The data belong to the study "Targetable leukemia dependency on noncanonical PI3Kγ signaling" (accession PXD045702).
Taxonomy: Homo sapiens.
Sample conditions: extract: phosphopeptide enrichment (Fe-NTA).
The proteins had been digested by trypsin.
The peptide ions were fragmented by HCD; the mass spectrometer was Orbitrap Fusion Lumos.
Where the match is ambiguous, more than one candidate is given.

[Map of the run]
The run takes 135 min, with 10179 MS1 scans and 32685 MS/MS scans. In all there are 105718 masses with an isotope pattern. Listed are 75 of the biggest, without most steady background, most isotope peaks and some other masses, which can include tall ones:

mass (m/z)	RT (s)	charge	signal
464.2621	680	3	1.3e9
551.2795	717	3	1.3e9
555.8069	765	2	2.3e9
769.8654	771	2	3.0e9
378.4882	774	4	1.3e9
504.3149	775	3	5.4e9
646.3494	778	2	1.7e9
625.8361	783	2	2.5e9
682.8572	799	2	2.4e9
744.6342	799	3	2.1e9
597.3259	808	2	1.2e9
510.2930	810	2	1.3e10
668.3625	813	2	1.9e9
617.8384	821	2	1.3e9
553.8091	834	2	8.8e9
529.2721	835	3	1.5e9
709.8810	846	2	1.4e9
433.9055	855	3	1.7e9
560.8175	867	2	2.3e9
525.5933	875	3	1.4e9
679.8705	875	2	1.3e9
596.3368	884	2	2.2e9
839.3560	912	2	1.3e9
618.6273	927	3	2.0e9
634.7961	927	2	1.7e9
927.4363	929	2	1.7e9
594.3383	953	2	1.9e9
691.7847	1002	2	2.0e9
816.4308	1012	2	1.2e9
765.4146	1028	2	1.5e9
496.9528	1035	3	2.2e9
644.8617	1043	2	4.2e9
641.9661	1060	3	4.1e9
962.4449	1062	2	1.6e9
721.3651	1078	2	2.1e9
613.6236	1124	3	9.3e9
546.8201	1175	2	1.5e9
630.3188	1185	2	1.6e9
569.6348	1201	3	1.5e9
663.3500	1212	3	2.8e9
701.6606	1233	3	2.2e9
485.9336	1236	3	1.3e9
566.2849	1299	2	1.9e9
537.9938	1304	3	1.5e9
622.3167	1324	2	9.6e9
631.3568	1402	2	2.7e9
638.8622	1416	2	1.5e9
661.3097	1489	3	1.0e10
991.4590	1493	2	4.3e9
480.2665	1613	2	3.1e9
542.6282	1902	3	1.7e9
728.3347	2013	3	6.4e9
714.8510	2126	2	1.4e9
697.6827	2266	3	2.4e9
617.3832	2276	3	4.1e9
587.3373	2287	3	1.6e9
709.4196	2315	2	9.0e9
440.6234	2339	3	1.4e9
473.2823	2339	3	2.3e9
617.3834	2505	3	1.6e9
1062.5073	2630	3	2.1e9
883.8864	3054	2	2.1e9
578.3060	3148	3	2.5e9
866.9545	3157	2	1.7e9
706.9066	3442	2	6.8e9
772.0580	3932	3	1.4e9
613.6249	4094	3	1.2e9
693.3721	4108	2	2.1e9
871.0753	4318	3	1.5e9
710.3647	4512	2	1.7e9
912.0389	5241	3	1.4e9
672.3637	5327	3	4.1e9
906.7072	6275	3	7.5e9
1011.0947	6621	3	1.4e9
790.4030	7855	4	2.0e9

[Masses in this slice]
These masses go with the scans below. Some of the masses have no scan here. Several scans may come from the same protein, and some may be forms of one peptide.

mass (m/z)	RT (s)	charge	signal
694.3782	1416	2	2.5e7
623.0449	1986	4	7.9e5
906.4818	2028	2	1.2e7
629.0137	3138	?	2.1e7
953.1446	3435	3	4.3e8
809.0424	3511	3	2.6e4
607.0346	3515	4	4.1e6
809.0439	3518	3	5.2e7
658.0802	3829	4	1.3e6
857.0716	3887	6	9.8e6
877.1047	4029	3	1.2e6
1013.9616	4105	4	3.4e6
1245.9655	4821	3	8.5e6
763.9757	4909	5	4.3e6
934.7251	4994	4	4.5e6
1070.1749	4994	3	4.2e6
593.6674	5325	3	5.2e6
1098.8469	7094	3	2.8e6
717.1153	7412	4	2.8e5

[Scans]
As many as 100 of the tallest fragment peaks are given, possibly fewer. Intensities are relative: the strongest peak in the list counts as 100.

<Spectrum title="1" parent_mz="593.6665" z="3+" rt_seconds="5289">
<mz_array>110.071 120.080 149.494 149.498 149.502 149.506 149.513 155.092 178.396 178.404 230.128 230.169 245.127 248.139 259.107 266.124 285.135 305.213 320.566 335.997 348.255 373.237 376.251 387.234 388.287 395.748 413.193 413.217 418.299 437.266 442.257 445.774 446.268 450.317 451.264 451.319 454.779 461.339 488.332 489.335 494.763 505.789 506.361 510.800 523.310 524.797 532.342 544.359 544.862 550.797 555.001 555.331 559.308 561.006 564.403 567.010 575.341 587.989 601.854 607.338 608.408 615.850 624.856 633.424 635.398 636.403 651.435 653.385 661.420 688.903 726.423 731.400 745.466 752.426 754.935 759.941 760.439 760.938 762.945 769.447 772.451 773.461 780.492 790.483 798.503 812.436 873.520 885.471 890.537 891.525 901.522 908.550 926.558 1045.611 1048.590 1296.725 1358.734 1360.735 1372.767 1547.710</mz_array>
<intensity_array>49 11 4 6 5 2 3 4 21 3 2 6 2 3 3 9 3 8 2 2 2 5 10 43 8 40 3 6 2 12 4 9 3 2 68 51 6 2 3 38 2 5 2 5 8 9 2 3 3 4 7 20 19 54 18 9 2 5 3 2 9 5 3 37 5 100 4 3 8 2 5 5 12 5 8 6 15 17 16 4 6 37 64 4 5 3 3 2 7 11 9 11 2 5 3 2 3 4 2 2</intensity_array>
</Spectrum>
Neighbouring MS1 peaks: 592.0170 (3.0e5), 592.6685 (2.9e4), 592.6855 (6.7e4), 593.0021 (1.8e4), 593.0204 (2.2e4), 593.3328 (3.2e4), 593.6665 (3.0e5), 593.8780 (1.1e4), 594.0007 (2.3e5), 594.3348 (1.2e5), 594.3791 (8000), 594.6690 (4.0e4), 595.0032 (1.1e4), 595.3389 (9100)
Call: [TMTpro]-ALFHQFS[Phospho]LK[TMTpro] [firm, 99%]
Protein: Rap guanine nucleotide exchange factor 5 (RAPGEF5, Q92565)
Peak annotations: 636.40 b3, 451.26 b5²⁺, 780.49 y4-H3PO4, 561.01 precursor-H3PO4³⁺, 451.32 y1, 110.07 H immonium, 387.23 b4²⁺, 489.34 b2, 633.42 y3-H3PO4, 773.46 b4, 559.31 b7-H3PO4²⁺, 564.40 y2, 745.47 a4, 908.55 y5-H3PO4, 120.08 F immonium, 376.25 b1, 901.52 b5, 608.41 a3, 266.12 internal-HQ, 524.80 b6²⁺, 523.31 y6-H3PO4²⁺, 305.21 whole tag, 454.78 y5-H3PO4²⁺, 587.99 precursor-NH3³⁺, 615.85 b8-H3PO4²⁺, 1045.61 y6-H3PO4, 731.40 y3, 442.26 b5-H2O²⁺, 873.52 a5, 413.19 internal-FHQ, 1048.59 b6, 285.14 internal-FH, 653.39 y8-H3PO4²⁺, 348.26 a1, 494.76 y5-H2O²⁺, 461.34 a2

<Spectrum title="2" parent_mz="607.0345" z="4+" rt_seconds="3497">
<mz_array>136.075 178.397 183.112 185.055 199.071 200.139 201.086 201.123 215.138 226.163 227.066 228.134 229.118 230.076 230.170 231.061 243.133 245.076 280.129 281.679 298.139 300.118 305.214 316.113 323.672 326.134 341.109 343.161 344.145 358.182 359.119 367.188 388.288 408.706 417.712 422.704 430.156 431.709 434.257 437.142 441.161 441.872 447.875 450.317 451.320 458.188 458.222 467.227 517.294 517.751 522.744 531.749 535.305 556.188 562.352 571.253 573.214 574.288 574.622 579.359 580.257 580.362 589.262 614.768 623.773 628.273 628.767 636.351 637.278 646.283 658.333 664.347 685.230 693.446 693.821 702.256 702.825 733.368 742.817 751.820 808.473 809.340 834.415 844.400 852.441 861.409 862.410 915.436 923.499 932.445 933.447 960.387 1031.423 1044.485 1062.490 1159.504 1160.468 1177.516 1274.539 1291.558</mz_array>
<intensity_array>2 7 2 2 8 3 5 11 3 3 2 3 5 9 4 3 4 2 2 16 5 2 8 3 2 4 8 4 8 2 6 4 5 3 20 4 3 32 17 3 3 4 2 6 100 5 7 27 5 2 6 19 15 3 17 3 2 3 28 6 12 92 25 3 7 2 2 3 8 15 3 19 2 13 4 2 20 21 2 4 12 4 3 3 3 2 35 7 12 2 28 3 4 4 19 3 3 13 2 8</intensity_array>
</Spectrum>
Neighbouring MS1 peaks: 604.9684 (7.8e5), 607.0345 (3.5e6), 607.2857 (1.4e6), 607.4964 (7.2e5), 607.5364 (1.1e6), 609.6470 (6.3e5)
Call: [TMTpro]-ETES[Phospho]EAEDNLDDLEK[TMTpro] [firm, 99%]
Protein: Serine/arginine repetitive matrix protein 1 (SRRM1, Q8IYB3)
Peak annotations: 451.32 y1, 580.36 y2, 862.41 b5-H3PO4, 933.45 b6-H3PO4, 733.37 y10²⁺, 664.35 b3, 1062.49 b7-H3PO4, 562.35 y2-H2O, 434.26 b1, 281.68 y2-H2O²⁺, 535.31 b2, 693.45 y3, 1177.52 b8-H3PO4, 808.47 y4, 923.50 y5, 201.12 internal-LD-CO, 230.08 internal-DN, 1291.56 b9-H3PO4, 305.21 whole tag, 344.15 internal-LDD, 341.11 internal-EDN-H2O, 359.12 internal-EDN, 201.09 internal-EA, 229.12 internal-LD, 458.19 internal-DNLD, 517.29 b2-H2O, 1031.42 b6, 343.16 internal-DNL, 243.13 internal-LE, 200.14 internal-NL-CO, 228.13 internal-NL, 1160.47 b7, 231.06 internal-DD, 226.16 y1²⁺, 316.11 internal-AED, 960.39 b5, 636.35 a3, 215.14 internal-LE-CO, 430.16 internal-AEDN, 227.07 internal-ED-H2O, 245.08 internal-ED

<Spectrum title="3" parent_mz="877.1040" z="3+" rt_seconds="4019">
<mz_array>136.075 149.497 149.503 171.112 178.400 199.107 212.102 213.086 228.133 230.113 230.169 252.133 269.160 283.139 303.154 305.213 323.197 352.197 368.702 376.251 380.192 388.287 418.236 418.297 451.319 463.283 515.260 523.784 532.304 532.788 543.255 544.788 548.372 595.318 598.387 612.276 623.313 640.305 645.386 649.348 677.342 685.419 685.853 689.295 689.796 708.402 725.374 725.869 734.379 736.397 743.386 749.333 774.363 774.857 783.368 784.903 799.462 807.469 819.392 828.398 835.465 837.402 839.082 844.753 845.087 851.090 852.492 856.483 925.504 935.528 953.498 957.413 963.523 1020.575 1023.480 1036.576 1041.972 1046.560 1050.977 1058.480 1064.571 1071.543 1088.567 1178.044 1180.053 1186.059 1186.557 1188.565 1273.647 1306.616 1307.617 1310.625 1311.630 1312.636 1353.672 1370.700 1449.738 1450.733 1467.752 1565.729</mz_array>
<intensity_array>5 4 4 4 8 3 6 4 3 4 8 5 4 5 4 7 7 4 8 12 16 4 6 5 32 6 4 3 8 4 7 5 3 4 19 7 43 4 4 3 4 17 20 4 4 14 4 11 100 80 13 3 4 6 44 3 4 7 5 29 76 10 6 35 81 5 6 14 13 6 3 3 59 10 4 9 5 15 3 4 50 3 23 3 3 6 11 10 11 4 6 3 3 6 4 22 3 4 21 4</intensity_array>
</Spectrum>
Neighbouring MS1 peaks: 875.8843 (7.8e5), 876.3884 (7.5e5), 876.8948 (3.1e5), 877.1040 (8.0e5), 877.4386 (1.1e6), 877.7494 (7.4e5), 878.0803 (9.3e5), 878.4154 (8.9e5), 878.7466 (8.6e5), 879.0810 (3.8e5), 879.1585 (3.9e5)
Call: [TMTpro]-ASC[Carbamidomethyl]LVQTPPGQYS[Phospho]GNSFK[TMTpro] [firm, 99%]
Protein: Cell division cycle 7-related protein kinase (CDC7, O00311)
Peak annotations: 734.38 y11-H3PO4²⁺, 736.40 b4, 835.47 b5, 963.52 b6, 1064.57 b7, 783.37 y11²⁺, 623.31 b3, 451.32 y1, 1088.57 y7-H3PO4, 1370.70 y10-H3PO4, 1467.75 y11-H3PO4, 685.85 y10-H3PO4²⁺, 598.39 y2, 685.42 y3, 380.19 internal-PPGQ, 1046.56 b7-H2O, 708.40 a4, 856.48 y5, 925.50 y6-H3PO4, 376.25 b1, 1273.65 y9-H3PO4, 1036.58 a7, 807.47 a5, 305.21 whole tag, 543.26 internal-PPGQY, 212.10 internal-QT-H2O, 774.86 y11-NH3²⁺, 463.28 b2, 935.53 a6, 283.14 internal-PGQ, 136.08 Y immonium, 252.13 internal-PPG, 544.79 y7-H3PO4²⁺, 595.32 a3, 799.46 y4, 171.11 internal-TP-CO, 1023.48 y6, 230.11 internal-QT, 1565.73 y11, 774.36 y11-H2O²⁺, 228.13 internal-VQ, 784.90 y12-H3PO4²⁺, 199.11 internal-TP

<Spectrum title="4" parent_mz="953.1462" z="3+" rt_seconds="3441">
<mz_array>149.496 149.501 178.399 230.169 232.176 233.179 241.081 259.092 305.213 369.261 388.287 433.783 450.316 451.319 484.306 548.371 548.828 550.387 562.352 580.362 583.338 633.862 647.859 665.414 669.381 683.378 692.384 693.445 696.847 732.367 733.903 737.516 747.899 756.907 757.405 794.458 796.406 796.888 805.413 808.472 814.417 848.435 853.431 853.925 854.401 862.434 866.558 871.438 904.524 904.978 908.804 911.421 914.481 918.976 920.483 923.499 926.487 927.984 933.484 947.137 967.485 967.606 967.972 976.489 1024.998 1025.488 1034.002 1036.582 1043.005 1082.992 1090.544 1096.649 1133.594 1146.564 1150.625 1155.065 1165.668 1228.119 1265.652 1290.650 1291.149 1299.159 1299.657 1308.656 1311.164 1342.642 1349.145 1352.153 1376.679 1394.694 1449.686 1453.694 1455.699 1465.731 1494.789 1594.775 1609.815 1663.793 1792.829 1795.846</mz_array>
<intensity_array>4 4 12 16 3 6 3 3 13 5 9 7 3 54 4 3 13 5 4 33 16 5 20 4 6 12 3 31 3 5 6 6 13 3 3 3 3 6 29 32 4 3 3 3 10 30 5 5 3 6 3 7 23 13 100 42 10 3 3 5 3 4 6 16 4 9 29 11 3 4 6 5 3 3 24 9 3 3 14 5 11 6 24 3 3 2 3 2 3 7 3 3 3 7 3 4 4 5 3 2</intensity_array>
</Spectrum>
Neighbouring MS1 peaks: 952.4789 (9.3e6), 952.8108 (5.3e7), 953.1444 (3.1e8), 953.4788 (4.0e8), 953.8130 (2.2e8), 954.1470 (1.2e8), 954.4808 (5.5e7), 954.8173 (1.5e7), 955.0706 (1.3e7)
Relative to scan 2, this peptide measures about 432.31 Da heavier. Shared peaks include that scan's y1, y2, y3, y4 and y5. Moved by the same mass: that scan's b1 to 866.56 (b2 here), b2 to 967.61 (b3 here), b3 to 1096.65 (b4 here).
Call: [TMTpro]-K[TMTpro]ETES[Phospho]EAEDNLDDLEK[TMTpro] [firm, 99%]
Protein: Serine/arginine repetitive matrix protein 1 (SRRM1, Q8IYB3)
Peak annotations: 920.48 precursor-H3PO4³⁺, 451.32 y1, 923.50 y5, 580.36 y2, 808.47 y4, 693.45 y3, 862.43 b10-H3PO4²⁺, 805.41 b9-H3PO4²⁺, 1034.00 b13-H3PO4²⁺, 1150.63 y7, 647.86 b6-H3PO4²⁺, 583.34 b5-H3PO4²⁺, 976.49 b12-H3PO4²⁺, 1265.65 y8, 747.90 b8-H3PO4²⁺, 548.83 b4²⁺, 305.21 whole tag, 918.98 b11-H3PO4²⁺, 683.38 b7-H3PO4²⁺, 1036.58 y6, 854.40 b9²⁺, 1155.07 b15-H3PO4²⁺, 911.42 b10²⁺, 433.78 b2²⁺, 1465.73 y10, 1394.69 y9, 737.52 b1, 1090.54 b14-H3PO4²⁺, 796.89 b8²⁺, 967.97 b11²⁺, 947.14 precursor-H2O³⁺, 369.26 b1²⁺, 866.56 b2, 1096.65 b4, 1663.79 y12-H3PO4, 732.37 b7²⁺, 1082.99 b13²⁺, 1609.82 b9-H3PO4, 484.31 b3²⁺, 967.61 b3, 562.35 y2-H2O, 1594.78 y11, 1165.67 b5-H3PO4, 1792.83 y13-H3PO4, 1133.59 y7-NH3, 1494.79 b8-H3PO4, 1376.68 y9-H2O, 696.85 b6²⁺

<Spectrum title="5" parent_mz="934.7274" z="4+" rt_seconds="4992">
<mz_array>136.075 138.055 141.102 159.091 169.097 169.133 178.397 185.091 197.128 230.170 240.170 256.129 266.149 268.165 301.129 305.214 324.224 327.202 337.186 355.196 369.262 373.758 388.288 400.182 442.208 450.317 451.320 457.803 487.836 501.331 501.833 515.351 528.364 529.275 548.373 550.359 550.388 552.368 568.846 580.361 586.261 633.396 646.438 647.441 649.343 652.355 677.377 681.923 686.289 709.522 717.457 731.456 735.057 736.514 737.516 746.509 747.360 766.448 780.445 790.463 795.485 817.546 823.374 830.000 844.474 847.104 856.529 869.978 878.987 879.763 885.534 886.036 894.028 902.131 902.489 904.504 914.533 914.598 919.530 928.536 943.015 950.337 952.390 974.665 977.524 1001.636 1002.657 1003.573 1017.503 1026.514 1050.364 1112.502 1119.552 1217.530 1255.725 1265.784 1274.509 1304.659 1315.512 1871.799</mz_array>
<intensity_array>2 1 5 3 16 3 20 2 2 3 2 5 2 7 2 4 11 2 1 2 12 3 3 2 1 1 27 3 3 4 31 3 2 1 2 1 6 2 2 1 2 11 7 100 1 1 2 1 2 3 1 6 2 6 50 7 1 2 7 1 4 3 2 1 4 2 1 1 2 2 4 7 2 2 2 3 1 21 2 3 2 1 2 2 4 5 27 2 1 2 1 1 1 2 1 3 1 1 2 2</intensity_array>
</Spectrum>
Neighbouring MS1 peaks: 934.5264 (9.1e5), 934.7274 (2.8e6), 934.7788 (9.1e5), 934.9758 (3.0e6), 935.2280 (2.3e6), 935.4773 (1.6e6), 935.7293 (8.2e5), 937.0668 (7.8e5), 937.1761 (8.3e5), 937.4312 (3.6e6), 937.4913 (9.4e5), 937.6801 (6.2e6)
Call: [TMTpro]-K[TMTpro]PPAPPS[Phospho]PVQS[Phospho]QS[Phospho]PSTNWSPAVPVK[TMTpro] [good, 85%]
Protein: Serine/arginine repetitive matrix protein 1 (SRRM1, Q8IYB3)
Peak annotations: 647.44 y3, 737.52 b1, 501.83 b4²⁺, 451.32 y1, 1002.66 b4, 914.60 y6, 169.10 internal-PA, 369.26 b1²⁺, 324.22 y3²⁺, 633.40 b7-H3PO4²⁺, 780.45 b9²⁺, 268.17 internal-PAV, 746.51 y4, 731.46 b9-H3PO4²⁺, 550.39 y2, 256.13 internal-SPA, 1001.64 y7, 141.10 internal-PA-CO, 305.21 whole tag, 795.49 b10-H3PO4²⁺, 844.47 b10²⁺, 709.52 a1, 169.13 internal-PV-CO, 1265.78 b7-H3PO4, 373.76 y4²⁺, 457.80 y6²⁺, 817.55 y5, 159.09 W immonium, 943.02 b12-H3PO4²⁺, 400.18 internal-PSTN, 686.29 internal-PPS[Phospho]PVQ, 974.67 a4, 197.13 internal-PV, 1026.51 b13-H3PO4²⁺, 301.13 internal-NW, 586.26 internal-PSTNW, 355.20 internal-SPAV, 878.99 b11-H3PO4²⁺, 185.09 internal-PS, 266.15 internal-PPA, 681.92 b8-H3PO4²⁺, 442.21 internal-WSPA, 550.36 b5²⁺

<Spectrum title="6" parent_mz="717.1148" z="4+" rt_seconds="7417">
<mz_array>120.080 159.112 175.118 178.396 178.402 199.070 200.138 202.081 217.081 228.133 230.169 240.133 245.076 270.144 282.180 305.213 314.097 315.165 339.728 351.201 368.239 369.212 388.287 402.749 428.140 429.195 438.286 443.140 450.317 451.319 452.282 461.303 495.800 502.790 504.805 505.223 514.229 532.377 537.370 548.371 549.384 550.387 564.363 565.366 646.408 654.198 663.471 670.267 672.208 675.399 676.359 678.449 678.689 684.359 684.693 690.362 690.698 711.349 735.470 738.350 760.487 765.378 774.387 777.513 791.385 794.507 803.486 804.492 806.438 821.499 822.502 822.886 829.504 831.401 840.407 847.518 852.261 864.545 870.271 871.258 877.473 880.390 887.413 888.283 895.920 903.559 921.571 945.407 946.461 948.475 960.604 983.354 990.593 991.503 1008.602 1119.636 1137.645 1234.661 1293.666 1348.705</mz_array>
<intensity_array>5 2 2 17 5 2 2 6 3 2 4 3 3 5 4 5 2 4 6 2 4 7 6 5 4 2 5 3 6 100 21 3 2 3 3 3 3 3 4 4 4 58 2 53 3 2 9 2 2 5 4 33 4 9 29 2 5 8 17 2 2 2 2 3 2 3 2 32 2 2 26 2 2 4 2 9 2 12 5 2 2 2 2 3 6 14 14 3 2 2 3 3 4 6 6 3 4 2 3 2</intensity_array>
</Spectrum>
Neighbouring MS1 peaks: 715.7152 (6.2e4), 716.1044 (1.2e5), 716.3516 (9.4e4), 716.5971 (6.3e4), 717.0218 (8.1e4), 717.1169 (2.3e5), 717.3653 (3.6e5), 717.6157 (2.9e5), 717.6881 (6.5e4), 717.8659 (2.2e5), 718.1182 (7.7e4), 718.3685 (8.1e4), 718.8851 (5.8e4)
Call: not identified

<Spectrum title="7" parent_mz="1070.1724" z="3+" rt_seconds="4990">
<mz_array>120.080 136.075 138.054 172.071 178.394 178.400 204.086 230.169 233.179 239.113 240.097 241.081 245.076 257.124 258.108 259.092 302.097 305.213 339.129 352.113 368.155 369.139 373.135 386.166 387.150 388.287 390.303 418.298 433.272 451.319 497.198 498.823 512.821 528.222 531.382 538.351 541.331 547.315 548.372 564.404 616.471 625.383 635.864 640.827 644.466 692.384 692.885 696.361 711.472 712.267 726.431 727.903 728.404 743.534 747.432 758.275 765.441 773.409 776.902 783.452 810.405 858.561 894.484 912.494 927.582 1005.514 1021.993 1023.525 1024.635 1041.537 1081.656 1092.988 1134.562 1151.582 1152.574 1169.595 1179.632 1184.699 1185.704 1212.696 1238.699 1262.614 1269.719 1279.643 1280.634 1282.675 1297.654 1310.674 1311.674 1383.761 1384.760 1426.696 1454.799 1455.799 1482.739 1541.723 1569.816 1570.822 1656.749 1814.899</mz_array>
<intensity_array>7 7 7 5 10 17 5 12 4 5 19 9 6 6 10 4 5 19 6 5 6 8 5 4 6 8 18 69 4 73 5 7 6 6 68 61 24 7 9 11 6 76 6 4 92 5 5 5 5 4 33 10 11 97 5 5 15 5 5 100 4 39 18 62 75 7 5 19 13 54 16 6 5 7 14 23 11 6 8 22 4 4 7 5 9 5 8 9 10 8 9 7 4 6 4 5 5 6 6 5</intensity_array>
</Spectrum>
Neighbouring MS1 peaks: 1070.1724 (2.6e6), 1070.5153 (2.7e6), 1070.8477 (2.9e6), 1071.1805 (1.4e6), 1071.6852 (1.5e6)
Call: [TMTpro]-ILLVDS[Phospho]PGMGNADDEQQEEGTSSK[TMTpro] [good, 90%]
Protein: General transcription factor 3C polypeptide 4 (GTF3C4, Q9UKN8)
Peak annotations: 783.45 y5, 743.53 b4, 644.47 b3, 625.38 y3, 927.58 b6-H3PO4, 451.32 y1, 418.30 b1, 531.38 b2, 912.49 y6, 538.35 y2, 1041.54 y7, 858.56 b5, 726.43 y4, 1169.60 y8, 1212.70 b9-H3PO4, 1023.53 y7-H2O, 305.21 whole tag, 240.10 internal-EQ-H2O, 390.30 a1, 894.48 y6-H2O, 1081.66 b8-H3PO4, 765.44 y5-H2O, 1152.57 y8-NH3, 1024.64 b7-H3PO4, 1179.63 b8, 258.11 internal-EQ, 1311.67 b9 M+1, 1384.76 b11-H3PO4 M+1, 241.08 internal-EE-H2O, 1310.67 b9, 1280.63 y9-NH3, 369.14 internal-QEE-H2O, 1297.65 y9, 1383.76 b11-H3PO4, 1269.72 b10-H3PO4, 1426.70 y10, 1151.58 y8-H2O, 257.12 internal-QQ, 1455.80 b12-H3PO4 M+1, 1656.75 y12, 368.16 internal-EQQ-H2O, 245.08 internal-DE, 387.15 internal-QEE, 616.47 a3, 528.22 internal-PGMGNA, 1570.82 b13-H3PO4 M+1, 302.10 internal-ADD, 1541.72 y11, 373.14 internal-DEQ, 1279.64 y9-H2O, 172.07 internal-GN, 1569.82 b13-H3PO4, 1282.68 a9, 259.09 internal-EE, 386.17 internal-EQQ, 1454.80 b12-H3PO4

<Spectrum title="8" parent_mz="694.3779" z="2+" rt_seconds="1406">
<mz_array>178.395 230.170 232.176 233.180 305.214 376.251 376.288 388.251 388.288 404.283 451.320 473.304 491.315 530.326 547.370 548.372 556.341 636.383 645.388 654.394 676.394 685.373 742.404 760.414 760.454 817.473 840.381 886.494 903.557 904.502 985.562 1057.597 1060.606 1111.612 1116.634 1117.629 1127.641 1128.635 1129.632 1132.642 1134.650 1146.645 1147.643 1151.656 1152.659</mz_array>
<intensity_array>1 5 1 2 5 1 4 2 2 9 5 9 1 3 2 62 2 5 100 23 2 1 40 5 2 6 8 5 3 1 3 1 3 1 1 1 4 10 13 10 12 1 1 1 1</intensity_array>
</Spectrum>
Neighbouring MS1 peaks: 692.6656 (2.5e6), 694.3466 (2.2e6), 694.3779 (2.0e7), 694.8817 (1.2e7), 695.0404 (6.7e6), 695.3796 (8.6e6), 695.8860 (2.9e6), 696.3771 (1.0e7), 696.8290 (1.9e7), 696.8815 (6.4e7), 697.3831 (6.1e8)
Call: [TMTpro]-VS[Phospho]GPDPK[TMTpro] [fair, 80%]
Protein: Ubiquitin-like modifier-activating enzyme 1 (UBA1, P22314), if the peptide is right
Peak annotations: 645.39 precursor-H3PO4²⁺, 548.37 y2, 742.40 b5-H3PO4, 404.28 b1, 473.30 b2-H3PO4, 840.38 b5, 817.47 y5, 886.49 y6-H3PO4, 451.32 y1, 305.21 whole tag, 376.29 a1, 530.33 b3-H3PO4, 760.45 y4, 685.37 precursor-H2O²⁺

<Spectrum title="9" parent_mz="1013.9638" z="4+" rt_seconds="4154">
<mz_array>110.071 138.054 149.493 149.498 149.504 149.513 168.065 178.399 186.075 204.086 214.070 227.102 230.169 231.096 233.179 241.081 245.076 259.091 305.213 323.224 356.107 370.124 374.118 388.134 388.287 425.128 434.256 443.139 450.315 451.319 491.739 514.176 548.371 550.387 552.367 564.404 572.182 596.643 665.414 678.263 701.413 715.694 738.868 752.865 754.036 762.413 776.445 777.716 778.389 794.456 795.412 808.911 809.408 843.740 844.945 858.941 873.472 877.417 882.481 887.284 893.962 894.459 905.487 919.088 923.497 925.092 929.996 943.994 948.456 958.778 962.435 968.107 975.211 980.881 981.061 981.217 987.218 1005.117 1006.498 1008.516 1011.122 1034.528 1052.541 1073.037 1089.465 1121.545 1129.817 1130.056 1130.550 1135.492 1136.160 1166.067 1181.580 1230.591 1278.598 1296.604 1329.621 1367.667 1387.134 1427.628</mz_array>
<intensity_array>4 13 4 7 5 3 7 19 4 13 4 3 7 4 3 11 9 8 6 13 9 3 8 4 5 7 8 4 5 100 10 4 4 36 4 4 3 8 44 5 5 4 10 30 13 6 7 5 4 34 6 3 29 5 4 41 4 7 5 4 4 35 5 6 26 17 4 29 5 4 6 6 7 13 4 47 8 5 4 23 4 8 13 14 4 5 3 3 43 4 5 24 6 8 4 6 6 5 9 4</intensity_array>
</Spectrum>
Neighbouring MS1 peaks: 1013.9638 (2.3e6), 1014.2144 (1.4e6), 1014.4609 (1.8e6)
Call: no confident match

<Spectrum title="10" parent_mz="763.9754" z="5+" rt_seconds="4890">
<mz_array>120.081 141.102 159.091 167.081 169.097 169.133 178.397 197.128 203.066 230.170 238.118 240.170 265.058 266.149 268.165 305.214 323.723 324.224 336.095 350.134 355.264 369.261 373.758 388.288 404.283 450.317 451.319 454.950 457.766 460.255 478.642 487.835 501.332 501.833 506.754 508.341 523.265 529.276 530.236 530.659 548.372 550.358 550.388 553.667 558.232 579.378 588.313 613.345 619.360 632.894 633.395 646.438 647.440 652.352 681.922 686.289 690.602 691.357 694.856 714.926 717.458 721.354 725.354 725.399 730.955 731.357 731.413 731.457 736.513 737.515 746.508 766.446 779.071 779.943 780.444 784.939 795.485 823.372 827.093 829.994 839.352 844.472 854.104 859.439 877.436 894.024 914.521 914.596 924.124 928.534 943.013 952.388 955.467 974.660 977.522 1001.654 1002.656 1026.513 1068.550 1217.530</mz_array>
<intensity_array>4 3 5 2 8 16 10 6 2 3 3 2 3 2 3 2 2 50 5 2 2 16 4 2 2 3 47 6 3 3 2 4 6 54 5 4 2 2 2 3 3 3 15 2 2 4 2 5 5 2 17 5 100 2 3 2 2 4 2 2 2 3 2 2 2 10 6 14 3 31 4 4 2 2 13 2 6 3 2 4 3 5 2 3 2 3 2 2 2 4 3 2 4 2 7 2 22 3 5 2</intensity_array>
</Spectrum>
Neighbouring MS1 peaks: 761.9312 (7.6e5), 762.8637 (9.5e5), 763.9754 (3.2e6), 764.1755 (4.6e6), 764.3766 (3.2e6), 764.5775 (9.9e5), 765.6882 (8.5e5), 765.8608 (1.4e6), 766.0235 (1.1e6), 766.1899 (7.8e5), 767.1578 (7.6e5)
Relative to scan 5, the neutral mass is about 79.96 Da heavier. The peaks in common include scan 5's b10²⁺, y1, y2, y3, y3²⁺, y4, y4²⁺ and y6.
Call: [TMTpro]-K[TMTpro]PPAPPS[Phospho]PVQS[Phospho]QS[Phospho]PSTNWS[Phospho]PAVPVK[TMTpro] [fair, 80%] or [TMTpro]-K[TMTpro]PPAPPS[Phospho]PVQS[Phospho]QS[Phospho]PS[Phospho]TNWSPAVPVK[TMTpro] [speculative, 5%]
Protein: Serine/arginine repetitive matrix protein 1 (SRRM1, Q8IYB3)
Peak annotations for the first candidate: 647.44 y3, 501.83 b4²⁺, 324.22 y3²⁺, 451.32 y1, 737.52 b1, 1002.66 b4, 633.40 b7-H3PO4²⁺, 369.26 b1²⁺, 169.13 internal-PV-CO, 550.39 y2, 731.46 b9-H3PO4²⁺, 780.44 b9²⁺, 169.10 internal-PA, 197.13 internal-PV, 795.49 b10-H3PO4²⁺, 159.09 W immonium, 844.47 b10²⁺, 336.10 internal-S[Phospho]PA, 746.51 y4, 373.76 y4²⁺, 691.36 y9²⁺, 268.17 internal-PAV, 943.01 b12-H3PO4²⁺, 1026.51 b13-H3PO4²⁺, 460.26 internal-PPAPP, 141.10 internal-PA-CO, 681.92 b8-H3PO4²⁺, 550.36 b5²⁺, 265.06 internal-PS[Phospho], 914.60 y6, 305.21 whole tag, 974.66 a4, 784.94 y12-H3PO4²⁺, 266.15 internal-PPA, 558.23 internal-PPS[Phospho]PV, 686.29 internal-PPS[Phospho]PVQ

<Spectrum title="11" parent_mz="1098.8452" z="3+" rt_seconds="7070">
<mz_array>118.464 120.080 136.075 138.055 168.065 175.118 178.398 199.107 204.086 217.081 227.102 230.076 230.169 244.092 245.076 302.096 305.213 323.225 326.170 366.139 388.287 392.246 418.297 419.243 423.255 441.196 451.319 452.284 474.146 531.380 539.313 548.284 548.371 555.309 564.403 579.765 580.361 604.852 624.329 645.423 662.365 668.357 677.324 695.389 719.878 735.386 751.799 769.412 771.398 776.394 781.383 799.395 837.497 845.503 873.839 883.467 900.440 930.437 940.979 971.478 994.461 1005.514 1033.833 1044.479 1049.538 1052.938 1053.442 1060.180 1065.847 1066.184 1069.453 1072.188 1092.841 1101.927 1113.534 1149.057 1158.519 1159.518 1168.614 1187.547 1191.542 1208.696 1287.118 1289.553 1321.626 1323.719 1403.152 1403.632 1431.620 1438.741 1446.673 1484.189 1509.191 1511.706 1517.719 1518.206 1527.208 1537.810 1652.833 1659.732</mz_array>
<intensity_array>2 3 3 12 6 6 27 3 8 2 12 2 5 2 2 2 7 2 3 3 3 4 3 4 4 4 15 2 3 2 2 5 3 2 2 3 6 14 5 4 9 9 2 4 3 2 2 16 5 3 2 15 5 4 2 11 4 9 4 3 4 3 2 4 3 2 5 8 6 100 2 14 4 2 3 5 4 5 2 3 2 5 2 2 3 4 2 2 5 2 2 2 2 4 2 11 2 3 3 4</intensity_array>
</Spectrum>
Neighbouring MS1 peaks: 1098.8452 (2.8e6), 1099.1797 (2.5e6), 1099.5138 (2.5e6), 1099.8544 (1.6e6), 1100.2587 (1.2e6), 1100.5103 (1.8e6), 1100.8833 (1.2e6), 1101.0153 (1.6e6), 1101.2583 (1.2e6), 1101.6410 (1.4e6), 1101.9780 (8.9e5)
Call: [TMTpro]-SYS[Phospho]FEASEEDLDVDDK[TMTpro]VEELMR [firm, 99%]
Protein: Homeobox-containing protein 1 (HMBOX1, Q6NT76)
Peak annotations: 1066.18 precursor-H3PO4³⁺, 769.41 y10²⁺, 604.85 y7²⁺, 883.47 y12²⁺, 662.37 y8²⁺, 305.21 whole tag, 175.12 y1, 624.33 b3-H3PO4, 548.28 y4, 1208.70 y7, 771.40 b4-H3PO4, 1431.62 b10-H3PO4, 1149.06 y17²⁺, 1092.84 precursor-H2O³⁺, 392.25 b1, 1511.71 b21-H3PO4²⁺, 1659.73 b12-H3PO4, 900.44 b5-H3PO4, 1323.72 y8, 419.24 y3, 940.98 y13²⁺, 776.39 y6, 971.48 b6-H3PO4, 1113.53 y16²⁺, 1537.81 y10, 1652.83 y11, 136.08 Y immonium, 120.08 F immonium, 1187.55 b8-H3PO4, 1321.63 y20-H3PO4²⁺, 719.88 y9²⁺, 1403.15 y21-H3PO4²⁺, 217.08 internal-SE, 677.32 y5, 245.08 internal-ED, 1287.12 y19²⁺, 555.31 b2, 1069.45 b6, 1438.74 y9

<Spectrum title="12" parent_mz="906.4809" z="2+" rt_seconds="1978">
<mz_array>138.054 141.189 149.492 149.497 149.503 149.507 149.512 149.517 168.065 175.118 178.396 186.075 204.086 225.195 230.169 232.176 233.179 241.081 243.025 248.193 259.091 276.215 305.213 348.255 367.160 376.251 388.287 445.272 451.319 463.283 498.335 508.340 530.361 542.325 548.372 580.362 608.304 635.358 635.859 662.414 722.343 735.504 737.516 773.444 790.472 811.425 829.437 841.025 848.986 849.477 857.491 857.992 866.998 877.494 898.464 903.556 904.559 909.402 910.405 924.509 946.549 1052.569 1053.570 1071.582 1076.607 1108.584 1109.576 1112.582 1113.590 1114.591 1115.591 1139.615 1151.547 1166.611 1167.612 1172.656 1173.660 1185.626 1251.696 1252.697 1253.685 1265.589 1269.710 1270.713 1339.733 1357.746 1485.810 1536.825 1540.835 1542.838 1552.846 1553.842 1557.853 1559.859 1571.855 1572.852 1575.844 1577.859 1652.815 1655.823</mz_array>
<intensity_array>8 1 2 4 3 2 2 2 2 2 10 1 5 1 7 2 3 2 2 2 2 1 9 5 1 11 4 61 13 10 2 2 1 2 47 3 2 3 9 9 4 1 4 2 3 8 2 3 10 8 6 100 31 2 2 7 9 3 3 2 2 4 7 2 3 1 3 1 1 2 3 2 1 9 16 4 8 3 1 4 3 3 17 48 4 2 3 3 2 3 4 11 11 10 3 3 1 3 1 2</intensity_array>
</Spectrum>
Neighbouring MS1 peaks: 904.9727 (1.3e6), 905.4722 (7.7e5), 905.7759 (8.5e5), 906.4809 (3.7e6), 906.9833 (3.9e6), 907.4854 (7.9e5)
Call: [TMTpro]-AS[Phospho]PPGDLQNPK[TMTpro] [firm, 99%]
Protein: DNA fragmentation factor subunit alpha (DFFA, O00273)
Peak annotations: 445.27 b2-H3PO4, 548.37 y2, 1269.71 y9, 451.32 y1, 376.25 b1, 662.41 y3, 305.21 whole tag, 1166.61 b9-H3PO4, 811.43 b6-H3PO4, 903.56 y5, 857.49 precursor-H3PO4²⁺, 348.26 a1, 1052.57 b8-H3PO4, 1172.66 y8, 635.36 y9²⁺, 790.47 y4, 909.40 b6, 542.33 b3-H3PO4, 924.51 b7-H3PO4, 608.30 internal-PPGDLQ, 773.44 y4-NH3, 530.36 y2-H2O, 367.16 internal-PPGD, 1251.70 y9-H2O

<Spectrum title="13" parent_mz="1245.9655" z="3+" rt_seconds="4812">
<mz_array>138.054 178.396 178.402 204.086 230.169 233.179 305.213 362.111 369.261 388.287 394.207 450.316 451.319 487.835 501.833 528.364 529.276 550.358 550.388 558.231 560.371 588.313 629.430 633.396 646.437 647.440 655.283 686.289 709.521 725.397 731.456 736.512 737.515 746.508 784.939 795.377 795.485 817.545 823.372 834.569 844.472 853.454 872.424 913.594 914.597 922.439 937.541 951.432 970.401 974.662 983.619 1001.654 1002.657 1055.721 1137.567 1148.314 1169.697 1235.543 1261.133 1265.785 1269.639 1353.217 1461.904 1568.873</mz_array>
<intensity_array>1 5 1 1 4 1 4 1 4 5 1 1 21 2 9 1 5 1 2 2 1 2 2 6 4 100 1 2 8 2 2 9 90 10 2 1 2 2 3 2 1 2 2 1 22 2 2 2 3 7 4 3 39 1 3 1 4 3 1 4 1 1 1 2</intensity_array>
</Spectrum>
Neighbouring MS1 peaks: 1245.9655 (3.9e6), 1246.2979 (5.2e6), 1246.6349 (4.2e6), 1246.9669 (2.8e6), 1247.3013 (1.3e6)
The same neutral mass as scan 5, in a different charge state, but 3 min earlier. A modification may sit on another residue here, which would move the fragments between the two sites. Shared peaks include scan 5's b5²⁺, b10²⁺, y1, y2, y3, y4, y5 and y6.
Call: [TMTpro]-K[TMTpro]PPAPPS[Phospho]PVQSQS[Phospho]PSTNWS[Phospho]PAVPVK[TMTpro] [good, 90%] or [TMTpro]-K[TMTpro]PPAPPS[Phospho]PVQS[Phospho]QSPSTNWS[Phospho]PAVPVK[TMTpro] [speculative, 10%]
Protein: Serine/arginine repetitive matrix protein 1 (SRRM1, Q8IYB3)
Peak annotations for the first candidate: 647.44 y3, 737.52 b1, 1002.66 b4, 914.60 y6, 451.32 y1, 746.51 y4, 501.83 b4²⁺, 709.52 a1, 974.66 a4, 633.40 b7-H3PO4²⁺, 983.62 y7-H3PO4, 305.21 whole tag, 1169.70 y8-H3PO4, 369.26 b1²⁺, 1265.79 b7-H3PO4, 686.29 internal-PPS[Phospho]PVQ, 1568.87 y12-H3PO4, 550.39 y2, 731.46 b9-H3PO4²⁺, 795.49 b10-H3PO4²⁺, 817.55 y5, 834.57 b2, 629.43 y3-H2O, 784.94 y12-H3PO4²⁺, 558.23 internal-PPS[Phospho]PV, 1461.90 b9-H3PO4, 844.47 b10²⁺, 550.36 b5²⁺, 362.11 internal-PPS[Phospho]

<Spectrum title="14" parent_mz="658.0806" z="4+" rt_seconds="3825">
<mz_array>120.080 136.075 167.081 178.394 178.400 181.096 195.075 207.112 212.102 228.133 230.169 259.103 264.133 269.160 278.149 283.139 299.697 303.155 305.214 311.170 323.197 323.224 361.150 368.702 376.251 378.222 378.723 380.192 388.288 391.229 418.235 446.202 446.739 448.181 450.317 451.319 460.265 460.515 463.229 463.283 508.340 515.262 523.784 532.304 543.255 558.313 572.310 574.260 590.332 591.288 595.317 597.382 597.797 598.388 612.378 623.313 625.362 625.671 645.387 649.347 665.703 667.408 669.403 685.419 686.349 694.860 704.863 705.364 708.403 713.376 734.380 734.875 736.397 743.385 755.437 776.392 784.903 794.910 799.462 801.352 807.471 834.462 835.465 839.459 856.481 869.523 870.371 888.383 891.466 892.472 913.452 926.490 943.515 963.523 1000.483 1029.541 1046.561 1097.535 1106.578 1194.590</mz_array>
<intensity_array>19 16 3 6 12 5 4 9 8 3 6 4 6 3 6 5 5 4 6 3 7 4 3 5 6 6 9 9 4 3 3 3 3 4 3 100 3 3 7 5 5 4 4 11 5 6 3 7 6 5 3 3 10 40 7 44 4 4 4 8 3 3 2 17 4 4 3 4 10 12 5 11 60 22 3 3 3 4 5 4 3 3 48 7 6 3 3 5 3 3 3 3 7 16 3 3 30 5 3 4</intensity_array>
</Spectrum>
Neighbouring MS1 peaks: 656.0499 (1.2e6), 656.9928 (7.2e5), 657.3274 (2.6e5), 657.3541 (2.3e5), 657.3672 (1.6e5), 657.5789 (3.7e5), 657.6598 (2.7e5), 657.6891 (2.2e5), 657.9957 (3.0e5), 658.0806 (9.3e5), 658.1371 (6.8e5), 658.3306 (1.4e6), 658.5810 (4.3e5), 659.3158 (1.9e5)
The same neutral mass as scan 3, in a different charge state, but 3 min earlier. A modification may sit on another residue here, which would move the fragments between the two sites. The peaks in common include that scan's b4, b5, b6, y1, y2, y3, y4 and y5.
Call: [TMTpro]-ASC[Carbamidomethyl]LVQT[Phospho]PPGQYSGNSFK[TMTpro] [firm, 99%]
Protein: Cell division cycle 7-related protein kinase (CDC7, O00311)
Peak annotations: 451.32 y1, 736.40 b4, 835.47 b5, 623.31 b3, 598.39 y2, 1046.56 b7-H3PO4, 743.39 y11²⁺, 120.08 F immonium, 685.42 y3, 963.52 b6, 136.08 Y immonium, 734.88 y11-NH3²⁺, 708.40 a4, 380.19 internal-PPGQ, 839.46 y5-NH3, 943.52 y6, 376.25 b1, 305.21 whole tag, 856.48 y5, 734.38 y11-H2O²⁺, 283.14 internal-PGQ, 799.46 y4, 299.70 y2²⁺, 543.26 internal-PPGQY, 463.28 b2, 686.35 y10-NH3²⁺, 694.86 y10²⁺, 259.10 internal-SGN, 807.47 a5, 595.32 a3, 667.41 y3-H2O, 1106.58 y7, 926.49 y6-NH3, 784.90 y12-H3PO4²⁺, 446.20 internal-PGQY, 391.23 y4-H2O²⁺, 228.13 internal-VQ

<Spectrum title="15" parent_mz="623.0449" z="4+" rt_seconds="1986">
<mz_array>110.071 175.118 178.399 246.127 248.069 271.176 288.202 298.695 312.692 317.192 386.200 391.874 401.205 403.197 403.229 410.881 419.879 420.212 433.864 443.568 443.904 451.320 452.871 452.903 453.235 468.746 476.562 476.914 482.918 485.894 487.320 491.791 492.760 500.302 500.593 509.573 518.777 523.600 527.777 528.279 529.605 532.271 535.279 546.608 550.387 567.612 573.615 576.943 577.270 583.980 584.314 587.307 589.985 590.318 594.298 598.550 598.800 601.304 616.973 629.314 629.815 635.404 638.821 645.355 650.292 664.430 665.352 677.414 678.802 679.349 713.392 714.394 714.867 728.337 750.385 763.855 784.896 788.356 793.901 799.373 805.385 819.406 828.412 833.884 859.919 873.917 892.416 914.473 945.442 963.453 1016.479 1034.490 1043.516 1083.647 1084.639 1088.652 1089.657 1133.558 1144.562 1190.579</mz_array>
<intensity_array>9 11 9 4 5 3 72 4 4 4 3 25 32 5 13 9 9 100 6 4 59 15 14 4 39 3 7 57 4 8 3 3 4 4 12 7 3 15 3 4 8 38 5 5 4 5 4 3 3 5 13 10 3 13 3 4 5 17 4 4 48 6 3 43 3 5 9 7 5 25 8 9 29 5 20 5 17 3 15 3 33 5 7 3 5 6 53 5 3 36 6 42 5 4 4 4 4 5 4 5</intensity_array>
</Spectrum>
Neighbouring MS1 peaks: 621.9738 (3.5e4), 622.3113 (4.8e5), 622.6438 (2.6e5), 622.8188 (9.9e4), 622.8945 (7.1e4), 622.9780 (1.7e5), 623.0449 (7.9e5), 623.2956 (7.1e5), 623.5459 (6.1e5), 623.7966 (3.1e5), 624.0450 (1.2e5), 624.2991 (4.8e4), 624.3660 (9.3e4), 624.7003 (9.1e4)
Call: [TMTpro]-NYS[Phospho]REQHGVAASC[Carbamidomethyl]LEDLR [firm, 99%]
Protein: DNA fragmentation factor subunit alpha (DFFA, O00273)
Peak annotations: 288.20 y2, 892.42 y7, 629.82 b8-H3PO4²⁺, 645.36 y5, 1034.49 y9, 532.27 y4, 963.45 y8, 805.39 y6, 714.87 b10-H3PO4²⁺, 679.35 b9-H3PO4²⁺, 750.39 b11-H3PO4²⁺, 601.30 b7-H3PO4²⁺, 793.90 b12-H3PO4²⁺, 452.87 b8³⁺, 403.23 y3, 175.12 y1, 110.07 H immonium, 485.89 b9³⁺, 509.57 b10³⁺, 873.92 b13-H3PO4²⁺, 1016.48 y9-H2O, 433.86 b7³⁺, 248.07 internal-SC[Carbamidomethyl], 763.86 b10²⁺, 678.80 b8²⁺, 403.20 y6²⁺, 1133.56 y10, 598.80 precursor-H3PO4⁴⁺ M+1, 728.34 b9²⁺, 1190.58 y11, 598.55 precursor-H3PO4⁴⁺, 833.88 b12-H2O²⁺, 468.75 b5-H3PO4²⁺, 788.36 y6-NH3, 271.18 y2-NH3, 386.20 y3-NH3, 945.44 y8-H2O, 799.37 b11²⁺, 650.29 b7²⁺

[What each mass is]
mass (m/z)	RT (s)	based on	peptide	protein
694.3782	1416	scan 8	[TMTpro]-VS[Phospho]GPDPK[TMTpro] (uncertain)	UBA1, if the peptide is right
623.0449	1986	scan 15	[TMTpro]-NYS[Phospho]REQHGVAASC[Carbamidomethyl]LEDLR	DFFA
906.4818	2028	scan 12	[TMTpro]-AS[Phospho]PPGDLQNPK[TMTpro]	DFFA
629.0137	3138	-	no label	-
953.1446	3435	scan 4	[TMTpro]-K[TMTpro]ETES[Phospho]EAEDNLDDLEK[TMTpro]	SRRM1
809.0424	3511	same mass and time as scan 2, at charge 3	[TMTpro]-ETES[Phospho]EAEDNLDDLEK[TMTpro]	SRRM1
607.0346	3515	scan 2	[TMTpro]-ETES[Phospho]EAEDNLDDLEK[TMTpro]	SRRM1
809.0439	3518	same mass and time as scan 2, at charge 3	[TMTpro]-ETES[Phospho]EAEDNLDDLEK[TMTpro]	SRRM1
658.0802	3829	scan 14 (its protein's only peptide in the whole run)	[TMTpro]-ASC[Carbamidomethyl]LVQT[Phospho]PPGQYSGNSFK[TMTpro]	CDC7 (rests on one peptide)
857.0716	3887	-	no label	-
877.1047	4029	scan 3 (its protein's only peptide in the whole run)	[TMTpro]-ASC[Carbamidomethyl]LVQTPPGQYS[Phospho]GNSFK[TMTpro]	CDC7 (rests on one peptide)
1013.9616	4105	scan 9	no label	-
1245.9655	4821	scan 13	[TMTpro]-K[TMTpro]PPAPPS[Phospho]PVQSQS[Phospho]PSTNWS[Phospho]PAVPVK[TMTpro] (site uncertain)	SRRM1
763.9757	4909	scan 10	[TMTpro]-K[TMTpro]PPAPPS[Phospho]PVQS[Phospho]QS[Phospho]PSTNWS[Phospho]PAVPVK[TMTpro] (site uncertain)	SRRM1
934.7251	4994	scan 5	[TMTpro]-K[TMTpro]PPAPPS[Phospho]PVQS[Phospho]QS[Phospho]PSTNWSPAVPVK[TMTpro]	SRRM1
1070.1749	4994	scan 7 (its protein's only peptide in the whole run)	[TMTpro]-ILLVDS[Phospho]PGMGNADDEQQEEGTSSK[TMTpro]	GTF3C4 (rests on one peptide)
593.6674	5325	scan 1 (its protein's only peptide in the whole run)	[TMTpro]-ALFHQFS[Phospho]LK[TMTpro]	RAPGEF5 (rests on one peptide)
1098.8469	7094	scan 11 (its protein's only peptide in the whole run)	[TMTpro]-SYS[Phospho]FEASEEDLDVDDK[TMTpro]VEELMR	HMBOX1 (rests on one peptide)
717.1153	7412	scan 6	no label	-

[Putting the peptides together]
- Scans 2, 4, 5, 10 and 13: 3 peptides of Serine/arginine repetitive matrix protein 1 (SRRM1, Q8IYB3). These scans cover residues 763-787 and 870-885 of its 904 residues.
- Scans 12 and 15: 2 peptides of DNA fragmentation factor subunit alpha (DFFA, O00273). These scans cover residues 26-43 and 314-324 of its 331 residues.